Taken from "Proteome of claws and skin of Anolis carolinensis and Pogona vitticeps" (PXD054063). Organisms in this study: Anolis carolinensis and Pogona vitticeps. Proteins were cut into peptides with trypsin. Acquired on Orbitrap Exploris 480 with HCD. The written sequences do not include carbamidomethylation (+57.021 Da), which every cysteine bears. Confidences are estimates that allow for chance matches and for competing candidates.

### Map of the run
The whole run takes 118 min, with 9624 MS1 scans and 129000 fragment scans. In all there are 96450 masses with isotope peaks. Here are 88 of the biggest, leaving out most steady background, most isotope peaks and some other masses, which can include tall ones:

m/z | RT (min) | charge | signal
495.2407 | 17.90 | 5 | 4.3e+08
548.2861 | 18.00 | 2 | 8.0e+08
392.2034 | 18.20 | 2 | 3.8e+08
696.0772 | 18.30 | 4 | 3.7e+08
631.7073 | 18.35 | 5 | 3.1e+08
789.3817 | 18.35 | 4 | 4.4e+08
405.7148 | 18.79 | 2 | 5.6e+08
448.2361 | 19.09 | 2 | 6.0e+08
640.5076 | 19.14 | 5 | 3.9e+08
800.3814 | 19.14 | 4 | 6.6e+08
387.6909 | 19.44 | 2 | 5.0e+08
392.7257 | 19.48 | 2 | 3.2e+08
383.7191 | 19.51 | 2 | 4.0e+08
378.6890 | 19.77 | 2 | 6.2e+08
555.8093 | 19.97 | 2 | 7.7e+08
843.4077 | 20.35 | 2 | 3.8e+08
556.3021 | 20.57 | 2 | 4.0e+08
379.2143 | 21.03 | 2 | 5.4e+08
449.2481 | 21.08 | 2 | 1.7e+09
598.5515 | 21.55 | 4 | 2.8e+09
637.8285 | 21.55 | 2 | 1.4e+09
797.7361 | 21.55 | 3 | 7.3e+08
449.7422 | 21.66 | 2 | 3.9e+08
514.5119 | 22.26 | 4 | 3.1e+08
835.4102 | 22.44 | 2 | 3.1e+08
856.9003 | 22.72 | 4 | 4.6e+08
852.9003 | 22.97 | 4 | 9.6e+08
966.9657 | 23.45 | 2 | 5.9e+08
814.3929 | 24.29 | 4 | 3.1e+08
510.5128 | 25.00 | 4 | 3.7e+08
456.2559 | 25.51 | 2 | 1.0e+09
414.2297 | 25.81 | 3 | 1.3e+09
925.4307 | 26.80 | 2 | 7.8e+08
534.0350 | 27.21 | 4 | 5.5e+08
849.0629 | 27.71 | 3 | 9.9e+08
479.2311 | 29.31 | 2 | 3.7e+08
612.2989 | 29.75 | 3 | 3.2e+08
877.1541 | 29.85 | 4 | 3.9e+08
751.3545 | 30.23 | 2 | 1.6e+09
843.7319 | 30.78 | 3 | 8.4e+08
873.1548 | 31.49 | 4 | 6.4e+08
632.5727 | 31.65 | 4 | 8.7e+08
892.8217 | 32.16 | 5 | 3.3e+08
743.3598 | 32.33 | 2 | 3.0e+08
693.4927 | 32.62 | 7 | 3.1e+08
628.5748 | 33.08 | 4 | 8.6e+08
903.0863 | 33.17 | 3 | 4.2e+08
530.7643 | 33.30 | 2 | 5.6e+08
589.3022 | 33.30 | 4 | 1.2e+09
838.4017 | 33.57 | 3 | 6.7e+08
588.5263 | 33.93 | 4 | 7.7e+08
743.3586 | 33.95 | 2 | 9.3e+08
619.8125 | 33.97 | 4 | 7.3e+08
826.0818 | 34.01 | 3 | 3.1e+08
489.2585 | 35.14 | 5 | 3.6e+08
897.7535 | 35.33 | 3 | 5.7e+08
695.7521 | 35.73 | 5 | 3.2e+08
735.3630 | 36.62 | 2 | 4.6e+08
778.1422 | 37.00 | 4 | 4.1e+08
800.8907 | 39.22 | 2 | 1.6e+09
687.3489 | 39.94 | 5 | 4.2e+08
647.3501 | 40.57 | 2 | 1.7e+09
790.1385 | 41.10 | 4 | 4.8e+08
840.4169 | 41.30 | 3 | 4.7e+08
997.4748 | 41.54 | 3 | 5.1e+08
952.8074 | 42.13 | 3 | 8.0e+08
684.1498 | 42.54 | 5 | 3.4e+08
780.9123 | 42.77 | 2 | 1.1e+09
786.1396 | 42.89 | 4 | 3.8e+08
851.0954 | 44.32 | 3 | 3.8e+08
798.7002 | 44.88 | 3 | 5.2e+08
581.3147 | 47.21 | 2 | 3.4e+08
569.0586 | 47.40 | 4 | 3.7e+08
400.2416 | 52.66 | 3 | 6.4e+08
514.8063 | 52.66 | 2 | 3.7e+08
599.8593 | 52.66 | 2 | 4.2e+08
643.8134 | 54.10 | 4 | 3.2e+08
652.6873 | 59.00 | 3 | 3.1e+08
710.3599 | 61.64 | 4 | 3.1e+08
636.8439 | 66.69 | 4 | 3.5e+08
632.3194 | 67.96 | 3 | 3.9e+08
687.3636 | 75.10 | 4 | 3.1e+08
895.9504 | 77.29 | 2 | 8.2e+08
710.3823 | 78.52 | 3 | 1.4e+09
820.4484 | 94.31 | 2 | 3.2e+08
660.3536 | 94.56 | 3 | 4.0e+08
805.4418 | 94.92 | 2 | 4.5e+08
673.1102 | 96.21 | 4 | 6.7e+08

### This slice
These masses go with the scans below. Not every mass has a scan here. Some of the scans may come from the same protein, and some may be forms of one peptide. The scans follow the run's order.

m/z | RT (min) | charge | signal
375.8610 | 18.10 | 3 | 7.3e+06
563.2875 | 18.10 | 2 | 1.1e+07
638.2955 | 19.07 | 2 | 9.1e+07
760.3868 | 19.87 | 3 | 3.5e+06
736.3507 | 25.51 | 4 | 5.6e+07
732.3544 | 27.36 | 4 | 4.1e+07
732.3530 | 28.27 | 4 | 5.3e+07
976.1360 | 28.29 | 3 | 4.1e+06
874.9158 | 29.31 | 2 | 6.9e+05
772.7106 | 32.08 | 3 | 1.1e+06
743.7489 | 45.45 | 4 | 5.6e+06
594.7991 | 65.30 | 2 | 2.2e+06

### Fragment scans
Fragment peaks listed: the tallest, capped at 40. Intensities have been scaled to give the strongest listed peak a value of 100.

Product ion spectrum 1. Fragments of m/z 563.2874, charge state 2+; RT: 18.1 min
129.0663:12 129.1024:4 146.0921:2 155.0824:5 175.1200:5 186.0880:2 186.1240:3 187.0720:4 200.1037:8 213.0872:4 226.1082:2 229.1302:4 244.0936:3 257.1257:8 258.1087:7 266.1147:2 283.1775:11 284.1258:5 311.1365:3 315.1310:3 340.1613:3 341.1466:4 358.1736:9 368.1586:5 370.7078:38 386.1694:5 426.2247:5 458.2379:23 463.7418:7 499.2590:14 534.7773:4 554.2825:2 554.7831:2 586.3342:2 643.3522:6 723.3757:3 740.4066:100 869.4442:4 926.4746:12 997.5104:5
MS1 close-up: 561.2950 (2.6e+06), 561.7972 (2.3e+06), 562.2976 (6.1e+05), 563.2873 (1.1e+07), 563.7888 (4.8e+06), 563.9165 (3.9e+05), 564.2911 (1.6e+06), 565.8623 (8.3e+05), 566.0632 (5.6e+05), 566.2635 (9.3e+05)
Fragment annotation: b2 129.0663, internal-PG 155.0824, y1 175.1200, internal-GK 186.1240, internal-GE 187.0720, b3 200.1037, a4 229.1302, b4 257.1257, internal-AGE 258.1087, internal-GEP-H2O 266.1147, internal-PGK 283.1775, internal-GEP 284.1258, internal-GEPG 341.1466, a5 358.1736, b5-H2O 368.1586, y7++ 370.7078, b5 386.1694, y8-H2O++ 426.2247, y4 458.2379, y9++ 463.7418, y10++ 499.2590, y11++ 534.7773, p-H2O++ 554.2825, p-H2O++ isotope 554.7831, y5 586.3342, y6 643.3522, y7-NH3 723.3757, y7 740.4066, y8 869.4442, y9 926.4746, y10 997.5104
Candidate: GAAGEPGKPGER
Posterior probability: 0.99
Protein: Collagen alpha-1(I) chain isoform X1 (COL1A1, A0A6J0TM70)

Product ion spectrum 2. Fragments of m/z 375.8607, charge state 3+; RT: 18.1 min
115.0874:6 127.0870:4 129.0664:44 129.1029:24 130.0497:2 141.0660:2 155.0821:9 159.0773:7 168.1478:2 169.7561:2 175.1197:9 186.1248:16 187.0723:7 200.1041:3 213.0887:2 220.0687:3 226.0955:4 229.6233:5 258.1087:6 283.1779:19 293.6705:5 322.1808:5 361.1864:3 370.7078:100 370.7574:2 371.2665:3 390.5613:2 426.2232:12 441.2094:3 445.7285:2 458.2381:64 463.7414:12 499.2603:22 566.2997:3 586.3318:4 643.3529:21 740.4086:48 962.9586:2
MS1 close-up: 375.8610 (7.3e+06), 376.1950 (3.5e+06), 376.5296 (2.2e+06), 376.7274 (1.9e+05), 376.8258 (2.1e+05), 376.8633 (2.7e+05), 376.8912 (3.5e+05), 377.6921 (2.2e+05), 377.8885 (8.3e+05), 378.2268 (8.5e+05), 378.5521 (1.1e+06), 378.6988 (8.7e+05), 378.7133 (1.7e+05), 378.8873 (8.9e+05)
The same neutral mass as scan 1, in a different charge state and at about the same time. The peaks in common include scan 1's y1, y4, y5, y6, y7, y7++, y9++ and y10++.
Fragment annotation: internal-PG-CO 127.0870, b2 129.0664, internal-PG 155.0821, internal-GE-CO 159.0773, y1 175.1197, internal-GK 186.1248, internal-GE 187.0723, b3 200.1041, y4++ 229.6233, internal-AGE 258.1087, internal-PGK 283.1779, y5++ 293.6705, y6++ 322.1808, y3 361.1864, y7++ 370.7078, y8-H2O++ 426.2232, y4-NH3 441.2094, y4 458.2381, y9++ 463.7414, y10++ 499.2603, internal-PGKPGE 566.2997, y5 586.3318, y6 643.3529, y7 740.4086
Candidate: GAAGEPGKPGER
Posterior probability: 0.99
Protein: Collagen alpha-1(I) chain isoform X1 (COL1A1, A0A6J0TM70)

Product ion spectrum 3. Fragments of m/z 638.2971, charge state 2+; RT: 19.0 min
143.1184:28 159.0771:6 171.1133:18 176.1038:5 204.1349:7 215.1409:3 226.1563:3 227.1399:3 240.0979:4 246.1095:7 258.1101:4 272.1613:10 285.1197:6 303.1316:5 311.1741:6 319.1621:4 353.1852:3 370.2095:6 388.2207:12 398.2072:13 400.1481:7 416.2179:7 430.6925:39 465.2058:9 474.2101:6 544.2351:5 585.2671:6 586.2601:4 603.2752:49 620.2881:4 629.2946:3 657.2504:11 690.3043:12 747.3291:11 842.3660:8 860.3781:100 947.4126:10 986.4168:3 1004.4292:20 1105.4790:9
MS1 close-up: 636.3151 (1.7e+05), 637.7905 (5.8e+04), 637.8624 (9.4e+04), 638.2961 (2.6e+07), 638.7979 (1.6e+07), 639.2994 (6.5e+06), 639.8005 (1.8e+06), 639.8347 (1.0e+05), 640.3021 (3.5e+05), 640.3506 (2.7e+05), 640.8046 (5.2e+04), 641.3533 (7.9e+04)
Fragment annotation: a2 143.1184, internal-TG 159.0771, b2 171.1133, y2 204.1349, internal-LT 215.1409, internal-GSP(ox)-H2O 240.0979, internal-TGS 246.1095, internal-GSP(ox) 258.1101, b3 272.1613, internal-P(ox)GN 285.1197, b4-H2O 311.1741, y3 319.1621, a5 388.2207, b5-H2O 398.2072, internal-P(ox)GND 400.1481, b5 416.2179, y9++ 430.6925, y10-H2O++ 465.2058, y10++ 474.2101, y12-H2O++ 544.2351, y6-H2O 585.2671, y6 603.2752, p-H2O++ 629.2946, y7 690.3043, y8 747.3291, y9-H2O 842.3660, y9 860.3781, y10 947.4126, y11-H2O 986.4168, y11 1004.4292, y12 1105.4790
Candidate: GLTGSP(ox)GSP(ox)GNDGK
Posterior probability: 0.75
Protein: Collagen alpha-1(I) chain isoform X1 (COL1A1, A0A6J0TM70), if the peptide is right

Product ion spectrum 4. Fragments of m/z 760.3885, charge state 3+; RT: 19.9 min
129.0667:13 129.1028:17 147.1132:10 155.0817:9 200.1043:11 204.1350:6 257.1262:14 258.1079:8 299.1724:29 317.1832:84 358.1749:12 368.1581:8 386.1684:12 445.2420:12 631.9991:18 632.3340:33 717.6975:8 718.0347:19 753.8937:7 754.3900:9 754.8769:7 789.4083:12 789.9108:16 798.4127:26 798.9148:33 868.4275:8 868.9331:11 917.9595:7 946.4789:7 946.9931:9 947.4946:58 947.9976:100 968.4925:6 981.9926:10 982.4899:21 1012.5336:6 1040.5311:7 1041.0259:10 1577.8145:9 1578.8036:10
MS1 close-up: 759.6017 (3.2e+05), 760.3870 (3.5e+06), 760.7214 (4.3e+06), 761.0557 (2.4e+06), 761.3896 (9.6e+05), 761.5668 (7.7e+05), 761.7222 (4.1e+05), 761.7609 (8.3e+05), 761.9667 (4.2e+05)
Fragment annotation: b2 129.0667, y1-H2O 129.1028, y1 147.1132, b3 200.1043, y2 204.1350, b4 257.1262, internal-AGE 258.1079, y3-H2O 299.1724, y3 317.1832, a5 358.1749, b5-H2O 368.1581, b5 386.1684, y5 445.2420, y24+++ 717.6975, y24+++ isotope 718.0347, p-H2O+++ 754.3900, y18-H2O++ 789.4083, y18-NH3++ 789.9108, y18++ 798.4127, y18++ isotope 798.9148, b20++ 868.4275, b20++ isotope 868.9331, b21++ 917.9595, b22++ 946.4789, y21++ 947.4946, y21++ isotope 947.9976, b23++ 981.9926, b23++ isotope 982.4899, y12 1012.5336, y23++ 1040.5311, y23++ isotope 1041.0259, y18-H2O 1577.8145, y18-NH3 1578.8036
Candidate: GAAGEP(ox)GKP(ox)GERGAP(ox)GAVGAVGAP(ox)GK
Posterior probability: 0.40
Protein: Collagen alpha-1(I) chain isoform X1 (COL1A1, A0A6J0TM70), if the peptide is right

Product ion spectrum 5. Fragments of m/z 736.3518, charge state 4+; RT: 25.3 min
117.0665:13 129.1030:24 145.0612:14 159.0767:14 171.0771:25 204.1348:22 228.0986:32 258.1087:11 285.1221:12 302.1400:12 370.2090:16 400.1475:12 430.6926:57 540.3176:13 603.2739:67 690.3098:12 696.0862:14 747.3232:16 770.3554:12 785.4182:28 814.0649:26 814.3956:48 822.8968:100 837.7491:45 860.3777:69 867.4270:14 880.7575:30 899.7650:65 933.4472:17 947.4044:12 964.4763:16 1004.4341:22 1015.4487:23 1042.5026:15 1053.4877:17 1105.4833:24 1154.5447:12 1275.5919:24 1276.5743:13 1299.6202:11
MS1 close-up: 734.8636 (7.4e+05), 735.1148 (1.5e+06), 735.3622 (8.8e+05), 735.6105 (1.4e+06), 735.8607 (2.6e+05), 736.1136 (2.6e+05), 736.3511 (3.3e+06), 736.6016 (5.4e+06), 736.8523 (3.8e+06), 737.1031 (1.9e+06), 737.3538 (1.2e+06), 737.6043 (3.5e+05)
Fragment annotation: a2 117.0665, y1-H2O 129.1030, b2 145.0612, internal-TG 159.0767, internal-P(ox)G 171.0771, y2 204.1348, b3-H2O 228.0986, internal-GEA 258.1087, b4-H2O 285.1221, y6++ 302.1400, internal-P(ox)GAK 370.2090, internal-P(ox)GND 400.1475, y9++ 430.6926, internal-P(ox)GAKGL 540.3176, y6 603.2739, y7 690.3098, y8 747.3232, b17++ 770.3554, y26+++ 814.0649, y26+++ isotope 814.3956, y18++ 822.8968, y27+++ 837.7491, y9 860.3777, y28+++ 880.7575, y29+++ 899.7650, y30+++ 933.4472, y10 947.4044, y21++ 964.4763, y11 1004.4341, b11 1015.4487, y12 1105.4833, y14 1275.5919
Candidate: GSTGEAGRP(ox)GEP(ox)GLP(ox)GAKGLTGSP(ox)GSP(ox)GNDGK
Posterior probability: 0.65
Protein: Collagen alpha-1(I) chain isoform X1 (COL1A1, A0A6J0TM70), if the peptide is right

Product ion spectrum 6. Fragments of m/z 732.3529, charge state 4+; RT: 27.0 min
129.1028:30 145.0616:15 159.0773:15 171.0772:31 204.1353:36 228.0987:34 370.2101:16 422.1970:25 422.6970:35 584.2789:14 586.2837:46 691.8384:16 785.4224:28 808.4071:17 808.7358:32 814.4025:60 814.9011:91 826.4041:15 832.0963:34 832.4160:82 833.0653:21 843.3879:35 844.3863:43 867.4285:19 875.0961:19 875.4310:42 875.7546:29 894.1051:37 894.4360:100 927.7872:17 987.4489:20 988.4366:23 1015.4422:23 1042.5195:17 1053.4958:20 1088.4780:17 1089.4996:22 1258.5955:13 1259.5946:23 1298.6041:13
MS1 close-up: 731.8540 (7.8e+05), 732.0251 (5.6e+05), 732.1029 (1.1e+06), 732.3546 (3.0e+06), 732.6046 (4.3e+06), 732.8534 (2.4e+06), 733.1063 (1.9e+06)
Fragment annotation: y1-H2O 129.1028, b2 145.0616, internal-TG 159.0773, internal-P(ox)G 171.0772, y2 204.1353, b3-H2O 228.0987, internal-P(ox)GAK 370.2101, y9++ 422.6970, y26+++ 808.7358, y18++ 814.9011, y27+++ 832.4160, y9 844.3863, y28+++ 875.4310, y29+++ 894.4360, a11 987.4489, y11 988.4366, b11 1015.4422, y12 1089.4996, y14 1259.5946, b14 1298.6041
Candidate: GSTGEAGRP(ox)GEP(ox)GLP(ox)GAKGLTGSP(ox)GSPGNDGK
Posterior probability: 0.20
Competing matches: GSTGEAGRP(ox)GEP(ox)GLP(ox)GAKGLTGSPGSP(ox)GNDGK, probability 0.20
The peaks do not settle the modification site.
Protein: Collagen alpha-1(I) chain isoform X1 (COL1A1, A0A6J0TM70), if the peptide is right

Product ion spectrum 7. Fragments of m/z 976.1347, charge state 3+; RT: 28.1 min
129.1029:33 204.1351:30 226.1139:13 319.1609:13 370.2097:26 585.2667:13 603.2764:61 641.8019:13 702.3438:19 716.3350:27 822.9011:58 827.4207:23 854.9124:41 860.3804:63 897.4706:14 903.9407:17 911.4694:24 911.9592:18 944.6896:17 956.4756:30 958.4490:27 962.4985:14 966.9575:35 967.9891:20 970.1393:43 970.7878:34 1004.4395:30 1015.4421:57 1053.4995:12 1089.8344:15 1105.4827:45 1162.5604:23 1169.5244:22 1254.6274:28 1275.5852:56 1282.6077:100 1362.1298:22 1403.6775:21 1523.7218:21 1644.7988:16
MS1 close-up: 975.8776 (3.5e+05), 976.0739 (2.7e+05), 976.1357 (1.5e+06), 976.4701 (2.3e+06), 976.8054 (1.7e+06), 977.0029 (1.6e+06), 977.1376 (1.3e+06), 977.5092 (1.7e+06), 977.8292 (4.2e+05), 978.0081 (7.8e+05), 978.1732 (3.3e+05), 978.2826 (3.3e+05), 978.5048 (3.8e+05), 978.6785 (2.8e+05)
Fragment annotation: y1-H2O 129.1029, y2 204.1351, y3 319.1609, internal-P(ox)GAK 370.2097, b13++ 585.2667, y6 603.2764, b14++ 641.8019, y15++ 702.3438, b8 716.3350, y18++ 822.9011, b19++ 854.9124, y9 860.3804, b20++ 911.4694, y21++ 956.4756, p-H2O+++ 970.1393, y11 1004.4395, b11 1015.4421, y12 1105.4827, b26++ 1162.5604, b13 1169.5244, y14 1275.5852, b14 1282.6077, b30++ 1362.1298, y15 1403.6775, b17 1523.7218, y18 1644.7988
Candidate: GSTGEAGRP(ox)GEPGLP(ox)GAKGLTGSP(ox)GSP(ox)GNDGK
Posterior probability: 0.40
Protein: Collagen alpha-1(I) chain isoform X1 (COL1A1, A0A6J0TM70), if the peptide is right

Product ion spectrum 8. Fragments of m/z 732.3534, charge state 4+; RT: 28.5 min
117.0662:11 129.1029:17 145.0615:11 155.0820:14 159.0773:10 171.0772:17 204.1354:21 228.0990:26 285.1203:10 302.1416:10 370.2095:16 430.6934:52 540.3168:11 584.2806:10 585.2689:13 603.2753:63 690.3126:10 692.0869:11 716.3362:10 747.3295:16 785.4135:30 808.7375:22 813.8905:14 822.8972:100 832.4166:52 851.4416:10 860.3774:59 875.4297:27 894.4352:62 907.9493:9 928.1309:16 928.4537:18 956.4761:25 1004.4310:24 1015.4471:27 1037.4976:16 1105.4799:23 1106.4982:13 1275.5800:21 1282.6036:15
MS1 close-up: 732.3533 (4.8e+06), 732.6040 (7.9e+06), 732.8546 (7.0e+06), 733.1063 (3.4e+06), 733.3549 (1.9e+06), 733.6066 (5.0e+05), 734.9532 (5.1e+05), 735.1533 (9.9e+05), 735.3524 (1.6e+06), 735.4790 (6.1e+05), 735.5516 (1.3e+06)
Fragment annotation: a2 117.0662, y1-H2O 129.1029, b2 145.0615, internal-PG 155.0820, internal-TG 159.0773, internal-P(ox)G 171.0772, y2 204.1354, b3-H2O 228.0990, b4-H2O 285.1203, y6++ 302.1416, internal-P(ox)GAK 370.2095, y9++ 430.6934, internal-P(ox)GAKGL 540.3168, b13++ 585.2689, y6 603.2753, y7 690.3126, b8 716.3362, y8 747.3295, y26+++ 808.7375, y18-H2O++ 813.8905, y18++ 822.8972, y27+++ 832.4166, y9 860.3774, y28+++ 875.4297, y29+++ 894.4352, y20++ 907.9493, y21++ 956.4761, y11 1004.4310, b11 1015.4471, y12 1105.4799, y14 1275.5800, b14 1282.6036
Candidate: GSTGEAGRP(ox)GEPGLP(ox)GAKGLTGSP(ox)GSP(ox)GNDGK
Posterior probability: 0.70
Protein: Collagen alpha-1(I) chain isoform X1 (COL1A1, A0A6J0TM70), if the peptide is right

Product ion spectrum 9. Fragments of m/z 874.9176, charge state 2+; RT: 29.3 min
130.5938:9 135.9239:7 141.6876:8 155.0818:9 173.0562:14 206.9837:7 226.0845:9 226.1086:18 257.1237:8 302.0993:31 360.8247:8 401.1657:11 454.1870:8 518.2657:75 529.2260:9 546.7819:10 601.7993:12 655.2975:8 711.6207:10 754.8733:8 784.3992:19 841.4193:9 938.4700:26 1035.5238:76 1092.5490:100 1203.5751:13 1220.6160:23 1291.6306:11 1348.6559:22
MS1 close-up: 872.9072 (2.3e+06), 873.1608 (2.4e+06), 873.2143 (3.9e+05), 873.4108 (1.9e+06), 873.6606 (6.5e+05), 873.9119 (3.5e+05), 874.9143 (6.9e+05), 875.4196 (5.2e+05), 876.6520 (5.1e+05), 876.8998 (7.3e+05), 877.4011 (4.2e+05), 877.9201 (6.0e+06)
Fragment annotation: internal-GP 155.0818, b2 173.0562, internal-GAQ 257.1237, b3 302.0993, b4 401.1657, y11++ 518.2657, b6 529.2260, y12++ 546.7819, y13-H2O++ 601.7993, y8 784.3992, y9 841.4193, y10 938.4700, y11 1035.5238, y12 1092.5490, y13-NH3 1203.5751, y13 1220.6160, y14 1291.6306, y15 1348.6559
Candidate: DGEVGAQGPPGPTGPAGER
Posterior probability: 0.99
Protein: Collagen alpha-1(I) chain isoform X1 (COL1A1, A0A6J0TM70)

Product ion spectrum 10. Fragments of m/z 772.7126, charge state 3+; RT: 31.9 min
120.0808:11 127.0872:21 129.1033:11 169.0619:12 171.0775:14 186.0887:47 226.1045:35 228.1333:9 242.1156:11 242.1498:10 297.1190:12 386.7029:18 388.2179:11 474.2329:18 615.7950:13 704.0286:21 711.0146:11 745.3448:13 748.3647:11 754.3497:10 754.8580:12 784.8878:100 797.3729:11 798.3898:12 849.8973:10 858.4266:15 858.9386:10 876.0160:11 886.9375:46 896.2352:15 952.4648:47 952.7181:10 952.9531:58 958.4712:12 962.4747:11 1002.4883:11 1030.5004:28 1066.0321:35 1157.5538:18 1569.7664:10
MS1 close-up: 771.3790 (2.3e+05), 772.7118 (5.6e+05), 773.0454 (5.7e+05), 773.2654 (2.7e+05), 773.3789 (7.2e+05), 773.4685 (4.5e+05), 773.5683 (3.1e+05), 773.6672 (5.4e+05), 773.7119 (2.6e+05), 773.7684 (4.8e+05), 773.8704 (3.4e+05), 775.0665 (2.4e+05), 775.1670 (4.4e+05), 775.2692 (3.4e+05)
Fragment annotation: imm(F) 120.0808, b2-NH3 169.0619, internal-P(ox)G 171.0775, b2 186.0887, internal-P(ox)K 242.1498, b4-NH3 297.1190, y7++ 386.7029, y4 474.2329, y22+++ 711.0146, y16++ 784.8878, y17-NH3++ 849.8973, y17++ 858.4266, y18++ 886.9375, y19++ 952.4648, y9 958.4712, y21++ 1030.5004, y22++ 1066.0321, y12 1157.5538
Candidate: GQAGVMGFP(ox)GP(ox)KGAAGEP(ox)GKP(ox)GER
Posterior probability: 0.40
Protein: Collagen alpha-1(I) chain isoform X1 (COL1A1, A0A6J0TM70), if the peptide is right

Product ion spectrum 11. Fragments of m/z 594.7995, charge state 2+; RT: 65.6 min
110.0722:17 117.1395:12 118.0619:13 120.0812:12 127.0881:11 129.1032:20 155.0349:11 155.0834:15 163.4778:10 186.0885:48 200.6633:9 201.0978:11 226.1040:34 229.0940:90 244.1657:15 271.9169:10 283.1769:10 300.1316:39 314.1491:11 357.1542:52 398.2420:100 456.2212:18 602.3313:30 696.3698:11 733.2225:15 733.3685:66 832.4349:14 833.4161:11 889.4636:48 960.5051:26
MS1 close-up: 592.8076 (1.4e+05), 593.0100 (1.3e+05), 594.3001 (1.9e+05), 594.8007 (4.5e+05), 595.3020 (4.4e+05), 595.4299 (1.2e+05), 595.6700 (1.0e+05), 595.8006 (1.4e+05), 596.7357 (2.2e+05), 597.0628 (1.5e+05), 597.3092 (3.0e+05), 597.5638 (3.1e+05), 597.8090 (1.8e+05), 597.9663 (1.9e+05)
Fragment annotation: imm(F) 120.0812, internal-PG-CO 127.0881, y1-H2O 129.1032, internal-PG 155.0834, a2 201.0978, b2 229.0940, y2 244.1657, y3-H2O 283.1769, b3 300.1316, b4 357.1542, y4 398.2420, b5 456.2212, y6 602.3313, y7 733.3685, y8 832.4349, y9 889.4636, y10 960.5051
Candidate: (carb)-GQAGVMGFPGPK
Posterior probability: 0.90
Protein: Collagen alpha-1(I) chain isoform X1 (COL1A1, A0A6J0TM70)

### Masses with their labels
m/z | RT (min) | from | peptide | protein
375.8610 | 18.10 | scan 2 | GAAGEPGKPGER | COL1A1
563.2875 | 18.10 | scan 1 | GAAGEPGKPGER | COL1A1
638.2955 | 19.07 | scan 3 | GLTGSP(ox)GSP(ox)GNDGK (uncertain) | COL1A1, if the peptide is right
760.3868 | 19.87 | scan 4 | GAAGEP(ox)GKP(ox)GERGAP(ox)GAVGAVGAP(ox)GK (only a guess) | COL1A1, if the peptide is right
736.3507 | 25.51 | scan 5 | GSTGEAGRP(ox)GEP(ox)GLP(ox)GAKGLTGSP(ox)GSP(ox)GNDGK (uncertain) | COL1A1, if the peptide is right
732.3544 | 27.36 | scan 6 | GSTGEAGRP(ox)GEP(ox)GLP(ox)GAKGLTGSP(ox)GSPGNDGK (only a guess) | COL1A1, if the peptide is right
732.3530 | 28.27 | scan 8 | GSTGEAGRP(ox)GEPGLP(ox)GAKGLTGSP(ox)GSP(ox)GNDGK (uncertain) | COL1A1, if the peptide is right
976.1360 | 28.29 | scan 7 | GSTGEAGRP(ox)GEPGLP(ox)GAKGLTGSP(ox)GSP(ox)GNDGK (only a guess) | COL1A1, if the peptide is right
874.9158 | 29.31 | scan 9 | DGEVGAQGPPGPTGPAGER | COL1A1
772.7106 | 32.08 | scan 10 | GQAGVMGFP(ox)GP(ox)KGAAGEP(ox)GKP(ox)GER (only a guess) | COL1A1, if the peptide is right
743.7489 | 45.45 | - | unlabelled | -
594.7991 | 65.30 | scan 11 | (carb)-GQAGVMGFPGPK | COL1A1

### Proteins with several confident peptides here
- Scans 1, 2, 9 and 11: 3 peptides of Collagen alpha-1(I) chain isoform X1 (COL1A1, A0A6J0TM70). These scans cover residues 565-588 and 603-621 of its 1453 residues. Scans 3, 4, 5, 6, 7, 8 and 10 may belong here too.